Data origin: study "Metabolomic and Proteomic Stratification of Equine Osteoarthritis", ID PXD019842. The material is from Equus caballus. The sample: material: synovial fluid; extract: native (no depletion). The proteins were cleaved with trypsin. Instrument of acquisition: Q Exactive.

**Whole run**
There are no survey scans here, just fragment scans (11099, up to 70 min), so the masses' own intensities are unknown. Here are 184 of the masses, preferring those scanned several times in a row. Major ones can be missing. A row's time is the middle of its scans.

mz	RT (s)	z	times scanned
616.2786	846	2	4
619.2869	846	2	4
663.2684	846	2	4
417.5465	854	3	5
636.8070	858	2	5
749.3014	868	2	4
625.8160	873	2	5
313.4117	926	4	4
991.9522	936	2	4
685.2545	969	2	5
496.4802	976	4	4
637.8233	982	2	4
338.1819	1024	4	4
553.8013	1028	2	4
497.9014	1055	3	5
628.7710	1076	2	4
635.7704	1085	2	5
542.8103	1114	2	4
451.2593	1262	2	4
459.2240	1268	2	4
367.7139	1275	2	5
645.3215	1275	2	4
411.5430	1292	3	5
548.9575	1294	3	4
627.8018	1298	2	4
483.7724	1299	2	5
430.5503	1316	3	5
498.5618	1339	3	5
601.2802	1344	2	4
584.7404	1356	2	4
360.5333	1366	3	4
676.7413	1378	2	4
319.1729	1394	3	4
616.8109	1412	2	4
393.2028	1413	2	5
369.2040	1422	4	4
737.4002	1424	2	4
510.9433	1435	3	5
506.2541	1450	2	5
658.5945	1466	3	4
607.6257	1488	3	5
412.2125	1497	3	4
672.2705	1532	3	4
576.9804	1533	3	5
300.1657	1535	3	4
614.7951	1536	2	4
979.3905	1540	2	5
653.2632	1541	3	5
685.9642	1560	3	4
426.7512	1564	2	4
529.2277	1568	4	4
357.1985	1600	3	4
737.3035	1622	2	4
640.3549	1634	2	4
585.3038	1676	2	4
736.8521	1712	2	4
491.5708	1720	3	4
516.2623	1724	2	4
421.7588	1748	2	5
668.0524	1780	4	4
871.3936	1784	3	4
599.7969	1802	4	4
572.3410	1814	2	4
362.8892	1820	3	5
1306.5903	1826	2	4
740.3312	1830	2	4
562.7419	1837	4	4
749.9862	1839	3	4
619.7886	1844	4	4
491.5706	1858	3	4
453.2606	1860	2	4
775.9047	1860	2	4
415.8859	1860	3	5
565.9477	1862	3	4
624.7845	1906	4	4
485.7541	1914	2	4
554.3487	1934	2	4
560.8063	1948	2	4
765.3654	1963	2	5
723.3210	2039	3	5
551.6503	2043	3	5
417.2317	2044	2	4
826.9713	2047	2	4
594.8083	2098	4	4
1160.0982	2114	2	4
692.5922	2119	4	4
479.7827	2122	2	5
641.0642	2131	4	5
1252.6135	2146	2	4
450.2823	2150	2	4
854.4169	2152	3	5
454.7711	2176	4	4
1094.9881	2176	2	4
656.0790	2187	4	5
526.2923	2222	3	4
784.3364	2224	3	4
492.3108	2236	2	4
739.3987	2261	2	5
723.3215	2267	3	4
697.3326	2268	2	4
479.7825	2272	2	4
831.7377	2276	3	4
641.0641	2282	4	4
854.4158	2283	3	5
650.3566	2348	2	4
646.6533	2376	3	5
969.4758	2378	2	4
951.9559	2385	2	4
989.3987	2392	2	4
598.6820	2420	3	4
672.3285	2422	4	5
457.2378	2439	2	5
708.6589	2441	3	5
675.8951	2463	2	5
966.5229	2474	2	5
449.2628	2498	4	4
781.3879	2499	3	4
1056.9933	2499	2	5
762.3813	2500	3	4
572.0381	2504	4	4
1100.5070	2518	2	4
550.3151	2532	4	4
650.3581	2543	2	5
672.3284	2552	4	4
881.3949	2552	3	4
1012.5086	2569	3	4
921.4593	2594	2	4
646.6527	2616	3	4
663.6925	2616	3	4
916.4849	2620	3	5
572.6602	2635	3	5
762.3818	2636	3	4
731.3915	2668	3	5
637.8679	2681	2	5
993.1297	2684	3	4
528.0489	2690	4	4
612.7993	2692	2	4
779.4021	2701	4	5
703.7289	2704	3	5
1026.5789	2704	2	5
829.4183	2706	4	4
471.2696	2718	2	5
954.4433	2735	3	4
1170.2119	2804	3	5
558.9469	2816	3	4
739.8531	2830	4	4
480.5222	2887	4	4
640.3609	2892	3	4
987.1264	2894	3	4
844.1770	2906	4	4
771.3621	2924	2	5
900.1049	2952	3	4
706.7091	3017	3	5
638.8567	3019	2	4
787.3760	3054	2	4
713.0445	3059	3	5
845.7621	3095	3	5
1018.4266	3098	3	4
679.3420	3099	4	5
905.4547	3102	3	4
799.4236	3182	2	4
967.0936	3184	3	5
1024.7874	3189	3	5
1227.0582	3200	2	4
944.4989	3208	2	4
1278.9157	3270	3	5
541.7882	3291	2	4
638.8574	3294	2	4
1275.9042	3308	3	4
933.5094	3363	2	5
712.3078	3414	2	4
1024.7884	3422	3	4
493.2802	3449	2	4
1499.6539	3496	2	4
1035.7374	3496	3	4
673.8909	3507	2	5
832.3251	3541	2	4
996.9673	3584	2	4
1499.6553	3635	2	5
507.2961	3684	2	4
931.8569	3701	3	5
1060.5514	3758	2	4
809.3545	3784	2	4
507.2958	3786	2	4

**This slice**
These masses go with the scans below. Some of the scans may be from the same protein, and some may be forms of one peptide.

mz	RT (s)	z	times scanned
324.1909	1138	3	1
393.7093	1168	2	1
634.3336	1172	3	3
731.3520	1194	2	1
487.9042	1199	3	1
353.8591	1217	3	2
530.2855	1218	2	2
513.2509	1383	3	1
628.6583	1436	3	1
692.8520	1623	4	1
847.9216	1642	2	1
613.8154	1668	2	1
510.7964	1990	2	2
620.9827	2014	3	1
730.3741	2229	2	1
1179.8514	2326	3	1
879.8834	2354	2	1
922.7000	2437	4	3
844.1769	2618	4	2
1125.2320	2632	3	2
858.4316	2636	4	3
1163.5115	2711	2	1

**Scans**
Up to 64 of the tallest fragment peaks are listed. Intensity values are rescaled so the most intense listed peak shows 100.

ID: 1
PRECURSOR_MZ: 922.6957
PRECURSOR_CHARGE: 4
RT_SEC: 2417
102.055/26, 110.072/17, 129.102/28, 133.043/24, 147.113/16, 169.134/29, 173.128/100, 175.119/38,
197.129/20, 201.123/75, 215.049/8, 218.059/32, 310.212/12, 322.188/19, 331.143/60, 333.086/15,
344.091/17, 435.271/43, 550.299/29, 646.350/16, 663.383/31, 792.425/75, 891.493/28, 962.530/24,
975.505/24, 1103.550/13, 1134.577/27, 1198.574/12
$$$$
Call: TVIGPDGHKEVTKEVVNSEDGSDC(+57.02)GDAVELDLFR (confidence 90%)
Protein: Fibrinogen alpha chain (FGA, A0A3Q2HTG2)
Labelled peaks: immonium E 102.055, immonium H 110.072, immonium C(cam) 133.043, a2 173.128, y1 175.119, b2 201.123, internal-C(+57.02)G 218.059, y2 322.188, internal-DC(+57.02)G 333.086, y3 435.271, y4 550.299, y5-NH3 646.350, y5 663.383, y6 792.425, y7 891.493, y8 962.530, y10 1134.577

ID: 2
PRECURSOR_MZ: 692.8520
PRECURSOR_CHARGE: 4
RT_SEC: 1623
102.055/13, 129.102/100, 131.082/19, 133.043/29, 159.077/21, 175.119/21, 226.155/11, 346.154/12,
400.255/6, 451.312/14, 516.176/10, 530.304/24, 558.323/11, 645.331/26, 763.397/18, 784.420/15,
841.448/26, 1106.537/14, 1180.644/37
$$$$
Call: ASGTKLPEC(+57.02)EAVC(+57.02)GKPKNPVDQVQR (confidence 90%)
Protein: Haptoglobin (LOC100067869, F6XWM5)
Labelled peaks: immonium E 102.055, a2 131.082, immonium C(cam) 133.043, b2 159.077, y1 175.119, internal-KP 226.155, internal-C(+57.02)GK 346.154, internal-GTKL 400.255, internal-PEC(+57.02)E 516.176, y4 530.304, b6 558.323, y5 645.331, y13++ 763.397, b8 784.420, y7 841.448, y10 1180.644

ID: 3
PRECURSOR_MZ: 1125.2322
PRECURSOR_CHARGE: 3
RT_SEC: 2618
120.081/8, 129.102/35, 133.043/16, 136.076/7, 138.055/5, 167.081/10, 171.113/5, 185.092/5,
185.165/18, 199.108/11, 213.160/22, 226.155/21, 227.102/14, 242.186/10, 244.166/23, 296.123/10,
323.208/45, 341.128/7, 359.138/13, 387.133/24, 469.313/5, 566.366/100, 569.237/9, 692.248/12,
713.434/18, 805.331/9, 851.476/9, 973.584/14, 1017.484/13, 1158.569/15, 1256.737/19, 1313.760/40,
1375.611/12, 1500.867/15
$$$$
Call: IVIKEC(+57.02)GGC(+57.02)PTC(+57.02)PEC(+57.02)LSVGPSVFIFPPKPK (confidence 90%)
Protein: Ig-like domain-containing protein (H9GZT5)
Labelled peaks: immonium F 120.081, y1-H2O 129.102, immonium C(cam) 133.043, internal-PS-H2O 167.081, internal-PT-CO 171.113, internal-PS 185.092, a2 185.165, internal-PT 199.108, b2 213.160, y2-H2O 226.155, internal-PE 227.102, internal-IK 242.186, y2 244.166, internal-PPK 323.208, internal-C(+57.02)PT-H2O 341.128, internal-C(+57.02)PT 359.138, internal-C(+57.02)PE 387.133, y4 469.313, y5 566.366, y6 713.434, y8 973.584, b9 1017.484, y11 1256.737, y12 1313.760, b12 1375.611

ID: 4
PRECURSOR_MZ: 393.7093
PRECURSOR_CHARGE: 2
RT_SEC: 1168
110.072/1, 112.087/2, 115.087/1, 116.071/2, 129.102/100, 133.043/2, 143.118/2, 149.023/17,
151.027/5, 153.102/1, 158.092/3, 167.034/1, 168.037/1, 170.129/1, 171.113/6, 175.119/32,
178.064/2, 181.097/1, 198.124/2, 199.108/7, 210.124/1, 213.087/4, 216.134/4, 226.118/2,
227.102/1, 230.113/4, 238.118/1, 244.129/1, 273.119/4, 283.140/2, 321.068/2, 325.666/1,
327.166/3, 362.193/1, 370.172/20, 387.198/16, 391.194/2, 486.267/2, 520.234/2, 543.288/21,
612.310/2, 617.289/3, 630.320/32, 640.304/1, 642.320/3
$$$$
Call: KDSPSPR (confidence 55%)
Protein: StAR related lipid transfer domain containing 8 (STARD8, A0A3Q2H547), if the peptide is right
Labelled peaks: immonium R-NH3 112.087, y1-NH3 158.092, y1 175.119, a2 216.134, b2-H2O 226.118, b2-NH3 227.102, b2 244.129, y5 543.288, b6 612.310, y6-H2O 640.304

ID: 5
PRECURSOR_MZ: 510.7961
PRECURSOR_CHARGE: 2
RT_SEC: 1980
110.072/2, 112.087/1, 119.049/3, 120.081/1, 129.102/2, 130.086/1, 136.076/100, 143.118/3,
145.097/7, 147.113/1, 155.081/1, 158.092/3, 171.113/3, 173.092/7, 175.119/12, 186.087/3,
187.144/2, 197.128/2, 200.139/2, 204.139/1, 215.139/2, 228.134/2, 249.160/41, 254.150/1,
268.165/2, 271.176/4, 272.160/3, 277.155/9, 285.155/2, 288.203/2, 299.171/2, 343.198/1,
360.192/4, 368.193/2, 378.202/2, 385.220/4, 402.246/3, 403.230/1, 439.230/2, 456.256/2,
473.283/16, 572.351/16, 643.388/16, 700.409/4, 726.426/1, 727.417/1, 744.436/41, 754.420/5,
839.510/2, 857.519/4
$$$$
Call: YLTAVANLR (confidence 99%)
Protein: Serotransferrin (TF, P27425)
Labelled peaks: immonium R-NH3 112.087, immonium Y 136.076, internal-AV-CO 143.118, internal-TA-CO 145.097, internal-TA-H2O 155.081, y1-NH3 158.092, internal-AV 171.113, internal-TA 173.092, y1 175.119, internal-AN 186.087, internal-LT-CO 187.144, internal-LT-H2O 197.128, internal-NL-CO 200.139, internal-LT 215.139, internal-NL 228.134, a2 249.160, internal-TAV-H2O 254.150, y2-NH3 271.176, internal-TAV 272.160, b2 277.155, internal-VAN 285.155, y2 288.203, internal-ANL 299.171, internal-TAVA 343.198, b3-H2O 360.192, b3 378.202, y3-NH3 385.220, y3 402.246, y4-NH3 456.256, y4 473.283, y5 572.351, y6 643.388, y7-H2O 726.426, y7 744.436, y8-H2O 839.510, y8 857.519

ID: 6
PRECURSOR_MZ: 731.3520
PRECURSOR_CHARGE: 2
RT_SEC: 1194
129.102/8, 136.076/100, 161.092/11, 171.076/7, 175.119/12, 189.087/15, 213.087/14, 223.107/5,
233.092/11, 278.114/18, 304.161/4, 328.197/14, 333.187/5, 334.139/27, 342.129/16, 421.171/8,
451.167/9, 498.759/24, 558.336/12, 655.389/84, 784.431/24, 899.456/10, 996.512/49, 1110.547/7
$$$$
Call: TSYNPDEPPKTGR (confidence 99%)
Protein: Fibrinogen gamma chain (FGG, F6W2Y1)
Labelled peaks: immonium Y 136.076, a2 161.092, b2-H2O 171.076, y1 175.119, b2 189.087, internal-PD 213.087, internal-YN 278.114, y6++ 328.197, y3 333.187, b3-H2O 334.139, internal-PDE 342.129, y9++ 498.759, y5 558.336, y6 655.389, y7 784.431, y8 899.456, y9 996.512, y10 1110.547

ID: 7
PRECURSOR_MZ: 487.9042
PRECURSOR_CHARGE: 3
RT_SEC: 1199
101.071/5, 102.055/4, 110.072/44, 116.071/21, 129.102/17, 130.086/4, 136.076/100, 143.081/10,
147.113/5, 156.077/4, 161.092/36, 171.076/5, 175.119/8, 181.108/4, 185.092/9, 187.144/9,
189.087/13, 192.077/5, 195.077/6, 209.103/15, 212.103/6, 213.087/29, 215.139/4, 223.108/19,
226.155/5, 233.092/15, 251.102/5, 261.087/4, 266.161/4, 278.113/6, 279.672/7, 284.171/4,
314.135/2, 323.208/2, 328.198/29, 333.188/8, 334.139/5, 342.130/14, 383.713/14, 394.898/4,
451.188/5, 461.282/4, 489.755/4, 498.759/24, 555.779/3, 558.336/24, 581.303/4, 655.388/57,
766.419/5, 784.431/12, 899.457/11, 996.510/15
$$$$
Same neutral mass as scan 6, at another charge and at about the same time. Shared peaks include that scan's y3, y5, y6, y6++, y7, y8, y9 and y9++.
Call: TSYNPDEPPKTGR (confidence 99%)
Protein: Fibrinogen gamma chain (FGG, F6W2Y1)
Labelled peaks: immonium E 102.055, immonium Y 136.076, a2 161.092, b2-H2O 171.076, y1 175.119, internal-PD-CO 185.092, b2 189.087, internal-NP 212.103, internal-PD 213.087, internal-SY-CO 223.108, internal-PK 226.155, internal-SY-H2O 233.092, internal-SY 251.102, internal-YN 278.113, y5++ 279.672, internal-PPK 323.208, y6++ 328.198, y3 333.188, b3-H2O 334.139, internal-PDE 342.130, y7-H2O++ 383.713, y4 461.282, y9-H2O++ 489.755, y9++ 498.759, y10++ 555.779, y5 558.336, y6 655.388, y7-H2O 766.419, y7 784.431, y8 899.457, y9 996.510

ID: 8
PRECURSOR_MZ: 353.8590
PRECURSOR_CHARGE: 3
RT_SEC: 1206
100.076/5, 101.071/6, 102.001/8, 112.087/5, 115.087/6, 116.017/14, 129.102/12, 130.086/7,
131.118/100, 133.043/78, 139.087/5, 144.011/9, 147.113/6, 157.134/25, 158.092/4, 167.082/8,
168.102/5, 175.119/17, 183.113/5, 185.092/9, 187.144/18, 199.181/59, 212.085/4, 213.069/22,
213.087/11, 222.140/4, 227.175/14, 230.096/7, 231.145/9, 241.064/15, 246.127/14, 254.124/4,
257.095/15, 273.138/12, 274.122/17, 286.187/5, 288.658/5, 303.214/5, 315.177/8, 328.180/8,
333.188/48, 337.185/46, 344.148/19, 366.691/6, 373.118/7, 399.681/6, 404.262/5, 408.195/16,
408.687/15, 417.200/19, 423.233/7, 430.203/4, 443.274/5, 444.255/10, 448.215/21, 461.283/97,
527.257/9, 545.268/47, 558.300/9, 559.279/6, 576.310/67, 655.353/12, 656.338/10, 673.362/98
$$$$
Call: LLC(+57.02)PDGTRK (confidence 99%)
Protein: Serotransferrin (TF, P27425)
Labelled peaks: immonium R-NH3 112.087, y1-H2O 129.102, y1-NH3 130.086, immonium C(cam) 133.043, y1 147.113, internal-PD-CO 185.092, a2 199.181, internal-PD 213.087, y4-H2O++ 222.140, b2 227.175, y4++ 231.145, internal-LC(+57.02)-CO 246.127, internal-LC(+57.02) 274.122, y2-NH3 286.187, y5++ 288.658, y2 303.214, internal-GTR 315.177, y6-H2O++ 328.180, y6++ 337.185, internal-C(+57.02)PD 373.118, y3 404.262, y7-H2O++ 408.195, y7-NH3++ 408.687, y7++ 417.200, internal-DGTR 430.203, y4-H2O 443.274, y4-NH3 444.255, y4 461.283, internal-PDGTR 527.257, y5-H2O 558.300, y5-NH3 559.279, y5 576.310, y6-H2O 655.353, y6-NH3 656.338, y6 673.362

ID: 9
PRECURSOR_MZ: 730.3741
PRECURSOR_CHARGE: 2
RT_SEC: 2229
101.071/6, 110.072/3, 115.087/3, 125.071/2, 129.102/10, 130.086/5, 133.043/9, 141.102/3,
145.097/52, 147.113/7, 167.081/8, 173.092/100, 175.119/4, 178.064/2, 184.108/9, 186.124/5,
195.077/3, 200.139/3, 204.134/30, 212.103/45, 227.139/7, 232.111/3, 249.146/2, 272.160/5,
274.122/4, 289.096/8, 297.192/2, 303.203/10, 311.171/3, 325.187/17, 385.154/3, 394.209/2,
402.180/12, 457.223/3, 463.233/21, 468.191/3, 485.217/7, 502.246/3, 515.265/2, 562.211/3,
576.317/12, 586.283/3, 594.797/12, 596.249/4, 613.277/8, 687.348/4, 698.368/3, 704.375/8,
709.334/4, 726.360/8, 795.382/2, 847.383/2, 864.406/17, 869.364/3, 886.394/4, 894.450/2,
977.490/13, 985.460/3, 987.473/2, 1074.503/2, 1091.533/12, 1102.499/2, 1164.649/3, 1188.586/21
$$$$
Call: TAVPNLC(+57.02)QLC(+57.02)VGK (confidence 99%)
Protein: Serotransferrin (TF, P27425)
Labelled peaks: immonium Q 101.071, y1-H2O 129.102, y1-NH3 130.086, immonium C(cam) 133.043, a2 145.097, y1 147.113, b2 173.092, internal-PN-CO 184.108, y2-H2O 186.124, y2 204.134, internal-PN 212.103, b3 272.160, internal-LC(+57.02) 274.122, internal-C(+57.02)Q 289.096, y3 303.203, internal-VPN 311.171, internal-PNL 325.187, internal-LC(+57.02)Q 402.180, y4 463.233, internal-PNLC(+57.02) 485.217, internal-LC(+57.02)QL 515.265, internal-C(+57.02)QLC(+57.02) 562.211, y5 576.317, y10-NH3++ 586.283, y10++ 594.797, internal-PNLC(+57.02)Q 613.277, y6-NH3 687.348, y6 704.375, internal-PNLC(+57.02)QL 726.360, y7-NH3 847.383, y7 864.406, y8 977.490, y9-NH3 1074.503, y9 1091.533, y10 1188.586

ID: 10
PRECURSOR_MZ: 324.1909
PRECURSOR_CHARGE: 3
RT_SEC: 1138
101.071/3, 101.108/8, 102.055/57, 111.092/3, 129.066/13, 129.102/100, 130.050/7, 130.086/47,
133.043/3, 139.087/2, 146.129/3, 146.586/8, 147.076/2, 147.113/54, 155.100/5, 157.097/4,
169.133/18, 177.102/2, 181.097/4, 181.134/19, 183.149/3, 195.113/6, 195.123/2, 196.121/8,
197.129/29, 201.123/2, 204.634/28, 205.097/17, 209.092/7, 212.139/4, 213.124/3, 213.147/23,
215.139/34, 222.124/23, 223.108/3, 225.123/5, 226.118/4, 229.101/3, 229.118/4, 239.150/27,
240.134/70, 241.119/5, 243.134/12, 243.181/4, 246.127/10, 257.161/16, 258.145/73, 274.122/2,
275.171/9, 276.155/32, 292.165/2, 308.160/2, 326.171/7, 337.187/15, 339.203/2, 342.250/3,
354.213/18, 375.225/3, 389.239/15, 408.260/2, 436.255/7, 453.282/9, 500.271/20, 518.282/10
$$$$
Call: KQPVEIEK (confidence 99%)
Protein: Haptoglobin (LOC100067869, F6XWM5)
Labelled peaks: immonium Q 101.071, a1 101.108, immonium E 102.055, y1-H2O 129.102, y1-NH3 130.086, y1 147.113, internal-PV-CO 169.133, y3++ 195.123, internal-PV 197.129, internal-VE-CO 201.123, internal-EI-CO 215.139, internal-EI-H2O 225.123, internal-QP 226.118, internal-VE 229.118, b2-H2O 239.150, b2-NH3 240.134, internal-EI 243.134, b2 257.161, y2-H2O 258.145, y2 276.155, internal-PVE-H2O 308.160, internal-PVE 326.171, b3-NH3 337.187, b6-H2O++ 339.203, b3 354.213, y3 389.239, b4-NH3 436.255, b4 453.282, y4-H2O 500.271, y4 518.282

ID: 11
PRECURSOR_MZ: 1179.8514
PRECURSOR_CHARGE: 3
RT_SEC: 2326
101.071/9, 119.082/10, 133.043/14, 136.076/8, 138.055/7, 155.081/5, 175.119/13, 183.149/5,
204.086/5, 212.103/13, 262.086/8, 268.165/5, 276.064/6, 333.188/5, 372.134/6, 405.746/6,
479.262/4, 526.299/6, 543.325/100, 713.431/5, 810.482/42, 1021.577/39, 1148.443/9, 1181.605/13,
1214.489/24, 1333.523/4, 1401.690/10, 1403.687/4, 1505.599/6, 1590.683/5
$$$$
Call: TC(+57.02)QEN(+0.98)GRWDGQTAIC(+57.02)DDGAGYC(+57.02)PNPGIPLGTR (confidence 85%)
Protein: Complement factor B (CFB, A0A3Q2IDD2)
Labelled peaks: immonium Q 101.071, immonium C(cam) 133.043, immonium Y 136.076, internal-PG 155.081, y1 175.119, internal-PN 212.103, b2 262.086, internal-PGI 268.165, internal-C(+57.02)D 276.064, y3 333.188, b3-H2O 372.134, y8++ 405.746, internal-PNPGI 479.262, y5-NH3 526.299, y5 543.325, y7 713.431, y8 810.482, y10 1021.577, b9 1148.443, y11 1181.605, b11 1333.523, y13 1401.690, b13 1505.599

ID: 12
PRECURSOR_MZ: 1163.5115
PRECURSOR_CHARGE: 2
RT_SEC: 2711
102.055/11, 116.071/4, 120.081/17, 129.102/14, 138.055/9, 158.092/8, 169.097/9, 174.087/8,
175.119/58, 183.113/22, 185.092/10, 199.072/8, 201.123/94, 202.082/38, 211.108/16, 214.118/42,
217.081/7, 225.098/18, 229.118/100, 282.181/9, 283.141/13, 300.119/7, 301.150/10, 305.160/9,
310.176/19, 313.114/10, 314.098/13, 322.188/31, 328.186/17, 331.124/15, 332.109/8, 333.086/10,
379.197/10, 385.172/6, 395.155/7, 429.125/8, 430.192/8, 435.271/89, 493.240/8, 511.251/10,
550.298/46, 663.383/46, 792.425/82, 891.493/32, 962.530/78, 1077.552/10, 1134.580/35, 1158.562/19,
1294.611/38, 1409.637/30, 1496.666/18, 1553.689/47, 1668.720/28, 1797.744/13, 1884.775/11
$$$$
Relative to scan 1, this peptide measures about 1361.75 Da lighter. Recurring here: that scan's y2, y3, y4, y5, y6, y7, y8 and y10.
Call: EVVNSEDGSDC(+57.02)GDAVELDLFR (confidence 99%)
Protein: Fibrinogen alpha chain (FGA, A0A3Q2HTG2)
Labelled peaks: a1 102.055, immonium F 120.081, y1-NH3 158.092, internal-NS-CO 174.087, y1 175.119, internal-SE-H2O 199.072, a2 201.123, internal-NS 202.082, b2-H2O 211.108, internal-VN 214.118, internal-SE 217.081, b2 229.118, internal-VNS-H2O 283.141, internal-VNS 301.150, y2-NH3 305.160, b3-H2O 310.176, internal-NSE-H2O 313.114, internal-SED-H2O 314.098, y2 322.188, b3 328.186, internal-NSE 331.124, internal-SED 332.109, internal-DC(+57.02)G 333.086, internal-VNSE 430.192, y3 435.271, b5-H2O 511.251, y4 550.298, y5 663.383, y6 792.425, y7 891.493, y8 962.530, y9 1077.552, y10 1134.580, y11 1294.611, y12 1409.637, y13 1496.666, y14 1553.689, y15 1668.720, y16 1797.744, y17 1884.775

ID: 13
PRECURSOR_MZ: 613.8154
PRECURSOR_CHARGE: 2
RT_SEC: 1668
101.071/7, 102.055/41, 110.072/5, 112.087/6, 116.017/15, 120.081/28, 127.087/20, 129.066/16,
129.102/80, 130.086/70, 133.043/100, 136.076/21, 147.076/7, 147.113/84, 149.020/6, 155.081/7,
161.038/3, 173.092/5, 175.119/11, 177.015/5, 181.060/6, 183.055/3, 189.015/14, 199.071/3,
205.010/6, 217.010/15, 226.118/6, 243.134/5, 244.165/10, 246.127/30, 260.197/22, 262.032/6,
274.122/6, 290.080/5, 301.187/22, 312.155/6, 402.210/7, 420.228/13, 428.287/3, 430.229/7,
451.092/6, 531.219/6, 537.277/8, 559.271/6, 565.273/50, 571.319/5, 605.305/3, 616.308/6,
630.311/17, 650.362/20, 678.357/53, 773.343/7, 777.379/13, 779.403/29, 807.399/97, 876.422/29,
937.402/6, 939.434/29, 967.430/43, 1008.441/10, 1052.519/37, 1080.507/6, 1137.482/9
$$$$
Call: (+57.02)-RTSYLEC(+57.02)IK (confidence 60%)
Protein: Serotransferrin (TF, P27425), if the peptide is right
Labelled peaks: immonium E 102.055, immonium R-NH3 112.087, y1-H2O 129.102, y1-NH3 130.086, immonium C(cam) 133.043, immonium Y 136.076, y1 147.113, y2 260.197, b3 402.210, y3 420.228, a4 537.277, b4 565.273, p-NH3++ 605.305, a5 650.362, b5 678.357, a6 779.403, b6 807.399, a7 939.434, b7 967.430, a8 1052.519, b8 1080.507

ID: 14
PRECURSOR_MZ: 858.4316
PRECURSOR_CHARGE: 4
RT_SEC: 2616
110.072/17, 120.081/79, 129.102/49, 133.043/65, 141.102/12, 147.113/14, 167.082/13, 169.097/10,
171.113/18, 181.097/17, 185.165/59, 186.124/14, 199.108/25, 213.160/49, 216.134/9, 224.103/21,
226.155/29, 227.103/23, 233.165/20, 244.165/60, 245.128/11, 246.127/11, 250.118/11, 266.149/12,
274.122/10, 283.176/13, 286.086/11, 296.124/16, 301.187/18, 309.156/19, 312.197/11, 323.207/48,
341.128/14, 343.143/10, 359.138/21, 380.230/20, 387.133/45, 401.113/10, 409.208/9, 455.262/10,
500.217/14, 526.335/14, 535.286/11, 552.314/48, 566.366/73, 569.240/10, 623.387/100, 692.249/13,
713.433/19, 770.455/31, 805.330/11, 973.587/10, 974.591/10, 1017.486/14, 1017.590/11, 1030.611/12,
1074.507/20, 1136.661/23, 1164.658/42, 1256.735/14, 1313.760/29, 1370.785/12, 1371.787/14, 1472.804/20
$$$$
Call: unknown

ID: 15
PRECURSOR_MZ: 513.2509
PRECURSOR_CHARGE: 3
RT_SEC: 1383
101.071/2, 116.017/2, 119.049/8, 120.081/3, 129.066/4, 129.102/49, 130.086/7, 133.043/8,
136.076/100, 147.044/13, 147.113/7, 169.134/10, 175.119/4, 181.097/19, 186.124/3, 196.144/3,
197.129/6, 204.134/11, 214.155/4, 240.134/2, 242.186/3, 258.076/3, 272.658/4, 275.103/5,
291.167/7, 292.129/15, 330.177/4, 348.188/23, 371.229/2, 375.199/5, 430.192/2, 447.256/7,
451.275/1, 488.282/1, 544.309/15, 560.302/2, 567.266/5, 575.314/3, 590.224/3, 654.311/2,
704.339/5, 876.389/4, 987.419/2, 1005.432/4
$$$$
Call: YQIKEGDC(+57.02)PVGSGK (confidence 99%)
Protein: Thiol proteinase inhibitor (KNG1, F7C0D9)
Labelled peaks: immonium Q 101.071, y1-H2O 129.102, y1-NH3 130.086, immonium C(cam) 133.043, immonium Y 136.076, y1 147.113, internal-PV-CO 169.134, y2-H2O 186.124, internal-PV 197.129, y2 204.134, internal-IK 242.186, y6++ 272.658, b2-NH3 275.103, y3 291.167, b2 292.129, y4-H2O 330.177, y4 348.188, internal-IKE 371.229, internal-KEGD 430.192, y5 447.256, y6 544.309, y11++ 567.266, y7 704.339, y9 876.389, y10-H2O 987.419, y10 1005.432

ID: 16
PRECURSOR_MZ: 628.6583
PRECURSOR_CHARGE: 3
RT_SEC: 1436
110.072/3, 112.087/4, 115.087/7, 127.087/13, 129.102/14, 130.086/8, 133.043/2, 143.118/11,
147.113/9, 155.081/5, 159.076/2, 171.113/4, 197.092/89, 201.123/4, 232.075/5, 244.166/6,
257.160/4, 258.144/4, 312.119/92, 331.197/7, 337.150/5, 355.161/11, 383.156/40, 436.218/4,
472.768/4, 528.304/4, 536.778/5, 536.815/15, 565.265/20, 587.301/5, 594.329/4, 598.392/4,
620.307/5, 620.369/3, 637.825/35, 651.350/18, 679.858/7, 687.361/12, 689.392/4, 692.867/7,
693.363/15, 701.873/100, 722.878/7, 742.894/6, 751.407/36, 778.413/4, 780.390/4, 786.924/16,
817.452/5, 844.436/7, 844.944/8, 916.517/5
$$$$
Call: VN(-17.03)DAVTNDRVQTTRPSK (confidence 75%)
Protein: Immmunoglobulin lambda light chain variable region (IGL, A0A0A1E3X7), if the peptide is right
Labelled peaks: immonium R-NH3 112.087, y1-H2O 129.102, y1-NH3 130.086, internal-AV-CO 143.118, y1 147.113, internal-AV 171.113, b2 197.092, internal-VT 201.123, b3 312.119, y3 331.197, a4 355.161, b4 383.156, y9-NH3++ 528.304, y9++ 536.815, b6-H2O 565.265, y10++ 594.329, y11++ 651.350, y6 689.392, y12-H2O++ 692.867, y12-NH3++ 693.363, y12++ 701.873, y13-NH3++ 742.894, y13++ 751.407, y14-NH3++ 778.413, y14++ 786.924, y7 817.452, y15++ 844.436, y15++ 13C 844.944, y8 916.517

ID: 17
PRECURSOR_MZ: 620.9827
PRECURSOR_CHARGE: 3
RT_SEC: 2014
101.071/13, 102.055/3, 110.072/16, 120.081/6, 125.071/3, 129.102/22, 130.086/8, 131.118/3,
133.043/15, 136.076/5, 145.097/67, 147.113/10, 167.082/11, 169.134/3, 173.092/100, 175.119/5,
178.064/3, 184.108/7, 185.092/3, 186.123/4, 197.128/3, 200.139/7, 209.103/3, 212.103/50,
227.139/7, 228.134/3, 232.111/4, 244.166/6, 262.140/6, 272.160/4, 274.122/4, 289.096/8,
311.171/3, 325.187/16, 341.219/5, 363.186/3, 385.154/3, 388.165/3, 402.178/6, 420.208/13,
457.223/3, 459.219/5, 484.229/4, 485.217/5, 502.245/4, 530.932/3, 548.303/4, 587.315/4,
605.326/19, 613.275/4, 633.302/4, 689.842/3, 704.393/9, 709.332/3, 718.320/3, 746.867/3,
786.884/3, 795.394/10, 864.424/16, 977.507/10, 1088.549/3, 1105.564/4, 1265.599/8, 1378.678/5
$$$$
Compared with scan 9, the neutral mass is about 401.19 Da heavier. Shared peaks include scan 9's b2, b3 and y1. Moved by the same mass: scan 9's y2 to 605.326 (y6 here), y3 to 704.393 (y7 here), y4 to 864.424 (y8 here), y5 to 977.507 (y9 here), y6 to 1105.564 (y10 here).
Call: TAVPNLC(+57.02)QLC(+57.02)VGKGTDK (confidence 99%)
Protein: Serotransferrin (TF, P27425)
Labelled peaks: immonium Q 101.071, y1-H2O 129.102, y1-NH3 130.086, immonium C(cam) 133.043, a2 145.097, y1 147.113, internal-VP-CO 169.134, b2 173.092, internal-PN-CO 184.108, internal-GK 186.123, internal-VP 197.128, internal-NL-CO 200.139, internal-PN 212.103, internal-NL 228.134, a3 244.166, y2 262.140, b3 272.160, internal-LC(+57.02) 274.122, internal-C(+57.02)Q 289.096, internal-VPN 311.171, internal-PNL 325.187, y3 363.186, internal-NLC(+57.02) 388.165, internal-LC(+57.02)Q 402.178, y4 420.208, internal-PNLC(+57.02) 485.217, y5 548.303, y6-H2O 587.315, y6 605.326, internal-PNLC(+57.02)Q 613.275, y11++ 633.302, y12++ 689.842, y7 704.393, y13++ 746.867, y14-NH3++ 786.884, y14++ 795.394, y8 864.424, y9 977.507, y10-NH3 1088.549, y10 1105.564, y11 1265.599, y12 1378.678

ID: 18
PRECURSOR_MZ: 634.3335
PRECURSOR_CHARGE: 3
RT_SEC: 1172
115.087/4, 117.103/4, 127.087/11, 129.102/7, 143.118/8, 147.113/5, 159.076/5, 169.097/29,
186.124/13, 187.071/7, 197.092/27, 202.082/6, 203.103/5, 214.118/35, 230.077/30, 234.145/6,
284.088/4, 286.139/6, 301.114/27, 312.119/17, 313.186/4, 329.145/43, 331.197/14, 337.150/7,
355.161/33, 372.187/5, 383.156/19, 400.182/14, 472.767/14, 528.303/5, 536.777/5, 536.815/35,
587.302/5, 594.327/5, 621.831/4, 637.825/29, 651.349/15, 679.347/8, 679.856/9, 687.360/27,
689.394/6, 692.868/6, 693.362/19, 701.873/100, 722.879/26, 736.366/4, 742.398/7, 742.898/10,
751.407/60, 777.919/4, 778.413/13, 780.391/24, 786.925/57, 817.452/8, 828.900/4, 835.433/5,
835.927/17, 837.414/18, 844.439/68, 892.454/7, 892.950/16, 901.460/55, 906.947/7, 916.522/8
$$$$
Call: VNDAVTNDRVQTTRPSK (confidence 99%)
Protein: Immmunoglobulin lambda light chain variable region (IGL, A0A0A1E3X7)
Labelled peaks: y1-H2O 129.102, y1 147.113, internal-DA-CO 159.076, a2 186.124, internal-DA 187.071, b2-NH3 197.092, internal-ND-CO 202.082, internal-TT 203.103, b2 214.118, internal-ND 230.077, y2 234.145, internal-DAV 286.139, internal-NDA 301.114, b3-NH3 312.119, y3-H2O 313.186, b3 329.145, y3 331.197, a4 372.187, b4-NH3 383.156, b4 400.182, y9-NH3++ 528.303, y9++ 536.815, y10++ 594.327, y11++ 651.349, y6 689.394, y12-H2O++ 692.868, y12-NH3++ 693.362, y12++ 701.873, y13-H2O++ 742.398, y13-NH3++ 742.898, y13++ 751.407, y14-H2O++ 777.919, y14-NH3++ 778.413, y14++ 786.925, y7 817.452, y15-H2O++ 835.433, y15-NH3++ 835.927, y15++ 844.439, y16-H2O++ 892.454, y16-NH3++ 892.950, y16++ 901.460, y8 916.522

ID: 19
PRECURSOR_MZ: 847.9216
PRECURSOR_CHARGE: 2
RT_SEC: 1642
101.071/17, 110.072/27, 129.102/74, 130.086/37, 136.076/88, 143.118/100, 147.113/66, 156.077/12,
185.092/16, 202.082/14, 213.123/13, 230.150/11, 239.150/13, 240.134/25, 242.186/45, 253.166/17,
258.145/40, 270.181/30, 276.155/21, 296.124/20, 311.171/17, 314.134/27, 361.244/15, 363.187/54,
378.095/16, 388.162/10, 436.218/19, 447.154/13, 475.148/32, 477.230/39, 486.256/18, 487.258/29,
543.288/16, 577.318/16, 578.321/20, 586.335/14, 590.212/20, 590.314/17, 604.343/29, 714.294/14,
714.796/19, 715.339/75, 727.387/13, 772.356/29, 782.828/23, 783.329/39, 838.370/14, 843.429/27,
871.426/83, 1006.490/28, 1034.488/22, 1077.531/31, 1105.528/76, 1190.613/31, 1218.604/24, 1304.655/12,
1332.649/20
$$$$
Call: LRSE(+57.02)GDGVYALNSEK (confidence 45%); or LRSEGD(+57.02)GVYALNSEK (confidence 10%); or (+57.02)-LRSEGDGVYALNSEK (confidence 10%)
Protein: Haptoglobin (LOC100067869, F6XWM5), if the peptide is right
Labelled peaks, assuming the first: y1-H2O 129.102, y1-NH3 130.086, immonium Y 136.076, y1 147.113, internal-NS 202.082, b2-NH3 253.166, y2-H2O 258.145, y2 276.155, y3 363.187, b8++ 436.218, y4 477.230, b4 543.288, y5 590.314, b6 715.339, b7 772.356, a8 843.429, b8 871.426, a9 1006.490, b9 1034.488, a10 1077.531, b10 1105.528, a11 1190.613, b11 1218.604, a12 1304.655, b12 1332.649

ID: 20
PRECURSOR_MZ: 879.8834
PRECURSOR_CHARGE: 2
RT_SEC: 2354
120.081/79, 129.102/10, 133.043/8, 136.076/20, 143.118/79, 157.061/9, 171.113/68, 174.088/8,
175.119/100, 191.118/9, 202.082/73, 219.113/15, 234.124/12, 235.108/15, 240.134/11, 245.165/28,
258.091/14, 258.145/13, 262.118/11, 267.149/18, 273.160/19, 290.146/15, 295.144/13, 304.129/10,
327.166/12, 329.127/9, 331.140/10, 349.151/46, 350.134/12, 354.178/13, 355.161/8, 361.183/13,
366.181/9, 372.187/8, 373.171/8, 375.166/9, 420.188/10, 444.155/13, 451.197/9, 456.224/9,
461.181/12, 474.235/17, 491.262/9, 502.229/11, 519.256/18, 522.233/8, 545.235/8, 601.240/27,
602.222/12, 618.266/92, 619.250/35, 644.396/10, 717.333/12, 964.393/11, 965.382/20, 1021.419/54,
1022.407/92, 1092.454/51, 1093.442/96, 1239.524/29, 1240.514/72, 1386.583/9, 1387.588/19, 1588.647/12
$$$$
Call: unknown

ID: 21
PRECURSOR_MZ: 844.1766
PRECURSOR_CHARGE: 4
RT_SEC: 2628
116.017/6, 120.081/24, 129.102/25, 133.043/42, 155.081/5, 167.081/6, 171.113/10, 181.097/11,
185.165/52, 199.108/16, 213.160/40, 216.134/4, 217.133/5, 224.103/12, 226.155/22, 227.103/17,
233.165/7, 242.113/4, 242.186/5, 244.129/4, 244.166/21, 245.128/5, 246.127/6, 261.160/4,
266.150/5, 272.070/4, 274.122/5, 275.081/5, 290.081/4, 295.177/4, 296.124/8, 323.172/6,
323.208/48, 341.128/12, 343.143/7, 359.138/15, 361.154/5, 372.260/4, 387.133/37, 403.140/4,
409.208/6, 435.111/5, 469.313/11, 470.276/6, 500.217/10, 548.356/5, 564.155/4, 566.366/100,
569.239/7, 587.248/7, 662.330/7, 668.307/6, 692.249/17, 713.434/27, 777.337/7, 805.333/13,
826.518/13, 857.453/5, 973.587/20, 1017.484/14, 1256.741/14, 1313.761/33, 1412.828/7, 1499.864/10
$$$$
The same neutral mass as scan 3, at another charge and at about the same time. Shared peaks include that scan's b9, y2, y4, y5, y6, y8, y11 and y12.
Call: IVIKEC(+57.02)GGC(+57.02)PTC(+57.02)PEC(+57.02)LSVGPSVFIFPPKPK (confidence 90%)
Protein: Ig-like domain-containing protein (H9GZT5)
Labelled peaks: immonium F 120.081, y1-H2O 129.102, immonium C(cam) 133.043, internal-GP 155.081, internal-PT-CO 171.113, internal-PT-H2O 181.097, a2 185.165, internal-PT 199.108, b2 213.160, internal-FP-CO 217.133, internal-GPS-H2O 224.103, y2-H2O 226.155, internal-PE 227.103, internal-FI-CO 233.165, internal-GPS 242.113, internal-IK 242.186, internal-SVG 244.129, y2 244.166, internal-FP 245.128, internal-C(+57.02)L-CO 246.127, internal-FI 261.160, internal-EC(+57.02)-H2O 272.070, internal-C(+57.02)L 274.122, internal-C(+57.02)GG 275.081, internal-EC(+57.02) 290.081, internal-PPK 323.208, internal-C(+57.02)PT-H2O 341.128, internal-C(+57.02)LS-H2O 343.143, internal-C(+57.02)PT 359.138, internal-C(+57.02)LS 361.154, y3 372.260, internal-C(+57.02)PE 387.133, internal-C(+57.02)GGC(+57.02) 435.111, y4 469.313, internal-FPPK 470.276, internal-PEC(+57.02)L 500.217, y5 566.366, internal-PEC(+57.02)LS 587.248, y6 713.434, y7 826.518, b8 857.453, y8 973.587, b9 1017.484, y11 1256.741, y12 1313.761, y13 1412.828, y14 1499.864

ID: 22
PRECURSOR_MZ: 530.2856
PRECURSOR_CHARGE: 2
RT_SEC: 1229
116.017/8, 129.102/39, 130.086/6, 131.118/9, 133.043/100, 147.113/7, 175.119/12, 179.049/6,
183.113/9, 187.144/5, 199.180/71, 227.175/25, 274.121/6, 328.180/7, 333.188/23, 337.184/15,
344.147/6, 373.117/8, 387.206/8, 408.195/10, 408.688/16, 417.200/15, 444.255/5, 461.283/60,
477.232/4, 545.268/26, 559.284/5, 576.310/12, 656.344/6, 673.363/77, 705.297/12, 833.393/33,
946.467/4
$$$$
Same neutral mass as scan 8, in a different charge state and at about the same time. The peaks in common include that scan's b2, y1, y4, y5, y6, y6++ and y7++.
Call: LLC(+57.02)PDGTRK (confidence 99%)
Protein: Serotransferrin (TF, P27425)
Labelled peaks: y1-H2O 129.102, y1-NH3 130.086, immonium C(cam) 133.043, y1 147.113, a2 199.180, b2 227.175, internal-LC(+57.02) 274.121, y6-H2O++ 328.180, y6++ 337.184, internal-C(+57.02)PD 373.117, b3 387.206, y7-H2O++ 408.195, y7-NH3++ 408.688, y7++ 417.200, y4-NH3 444.255, y4 461.283, y5-NH3 559.284, y5 576.310, y6 673.363, y7 833.393

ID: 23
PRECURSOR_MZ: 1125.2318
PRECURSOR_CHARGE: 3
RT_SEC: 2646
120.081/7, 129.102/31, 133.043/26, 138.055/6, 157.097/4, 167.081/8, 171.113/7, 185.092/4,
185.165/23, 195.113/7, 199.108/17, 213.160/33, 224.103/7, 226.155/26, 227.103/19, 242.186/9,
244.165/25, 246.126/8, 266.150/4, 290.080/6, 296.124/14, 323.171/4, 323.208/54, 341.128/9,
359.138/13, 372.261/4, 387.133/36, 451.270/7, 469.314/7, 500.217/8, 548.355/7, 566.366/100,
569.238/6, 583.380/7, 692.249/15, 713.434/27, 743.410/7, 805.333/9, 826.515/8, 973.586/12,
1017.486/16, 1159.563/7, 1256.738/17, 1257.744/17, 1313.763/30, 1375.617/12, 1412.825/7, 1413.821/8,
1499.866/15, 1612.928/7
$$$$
The same precursor as scan 3 and at about the same time. Recurring here: that scan's b12, y2, y4, y5, y6, y8, y11 and y12.
Call: IVIKEC(+57.02)GGC(+57.02)PTC(+57.02)PEC(+57.02)LSVGPSVFIFPPKPK (confidence 99%)
Protein: Ig-like domain-containing protein (H9GZT5)
Labelled peaks: immonium F 120.081, y1-H2O 129.102, immonium C(cam) 133.043, internal-VG 157.097, internal-PS-H2O 167.081, internal-PT-CO 171.113, internal-PS 185.092, a2 185.165, internal-PP 195.113, internal-PT 199.108, b2 213.160, y2-H2O 226.155, internal-PE 227.103, internal-IK 242.186, y2 244.165, internal-EC(+57.02) 290.080, internal-PPK 323.208, internal-C(+57.02)PT-H2O 341.128, internal-C(+57.02)PT 359.138, y3 372.261, internal-C(+57.02)PE 387.133, y4 469.314, internal-PEC(+57.02)L 500.217, y5 566.366, b5 583.380, y6 713.434, b6 743.410, y7 826.515, y8 973.586, b9 1017.486, y11 1256.738, y11 13C 1257.744, y12 1313.763, b12 1375.617, y13 1412.825, y13 13C 1413.821, y14 1499.866

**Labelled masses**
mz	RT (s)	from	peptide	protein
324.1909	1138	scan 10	KQPVEIEK	Haptoglobin (F6XWM5)
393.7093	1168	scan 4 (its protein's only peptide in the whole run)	KDSPSPR (uncertain)	STARD8, if the peptide is right (rests on one peptide)
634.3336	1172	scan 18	VNDAVTNDRVQTTRPSK	IGL
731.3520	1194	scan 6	TSYNPDEPPKTGR	FGG
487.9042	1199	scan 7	TSYNPDEPPKTGR	FGG
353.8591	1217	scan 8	LLC(+57.02)PDGTRK	TF
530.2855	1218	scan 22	LLC(+57.02)PDGTRK	TF
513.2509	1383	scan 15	YQIKEGDC(+57.02)PVGSGK	KNG1
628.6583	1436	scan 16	VN(-17.03)DAVTNDRVQTTRPSK (uncertain)	IGL, if the peptide is right
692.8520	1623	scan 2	ASGTKLPEC(+57.02)EAVC(+57.02)GKPKNPVDQVQR	Haptoglobin (F6XWM5)
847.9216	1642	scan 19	LRSE(+57.02)GDGVYALNSEK (only a guess)	Haptoglobin (F6XWM5), if the peptide is right
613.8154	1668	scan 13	(+57.02)-RTSYLEC(+57.02)IK (uncertain)	TF, if the peptide is right
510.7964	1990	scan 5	YLTAVANLR	TF
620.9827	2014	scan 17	TAVPNLC(+57.02)QLC(+57.02)VGKGTDK	TF
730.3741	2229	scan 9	TAVPNLC(+57.02)QLC(+57.02)VGK	TF
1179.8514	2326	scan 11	TC(+57.02)QEN(+0.98)GRWDGQTAIC(+57.02)DDGAGYC(+57.02)PNPGIPLGTR	CFB
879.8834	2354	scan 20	no label	-
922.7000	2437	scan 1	TVIGPDGHKEVTKEVVNSEDGSDC(+57.02)GDAVELDLFR	FGA
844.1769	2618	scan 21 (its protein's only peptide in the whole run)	IVIKEC(+57.02)GGC(+57.02)PTC(+57.02)PEC(+57.02)LSVGPSVFIFPPKPK	Ig-like domain-containing protein (H9GZT5) (rests on one peptide)
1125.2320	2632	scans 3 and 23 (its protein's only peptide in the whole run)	IVIKEC(+57.02)GGC(+57.02)PTC(+57.02)PEC(+57.02)LSVGPSVFIFPPKPK	Ig-like domain-containing protein (H9GZT5) (rests on one peptide)
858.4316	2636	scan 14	no label	-
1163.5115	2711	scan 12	EVVNSEDGSDC(+57.02)GDAVELDLFR	FGA

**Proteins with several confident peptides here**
- Scans 1 and 12: 2 peptides of Fibrinogen alpha chain (FGA, A0A3Q2HTG2). These scans cover residues 574-607 of its 733 residues.
- Scans 2 and 10: 2 peptides of Haptoglobin (LOC100067869, F6XWM5). These scans cover residues 97-121 and 188-195 of its 366 residues. Scan 19 may belong here too.
- Scans 5, 8, 9, 17 and 22: 4 peptides of Serotransferrin (TF, P27425). These scans cover residues 181-197, 588-596 and 682-690 of its 706 residues. Scan 13 may belong here too.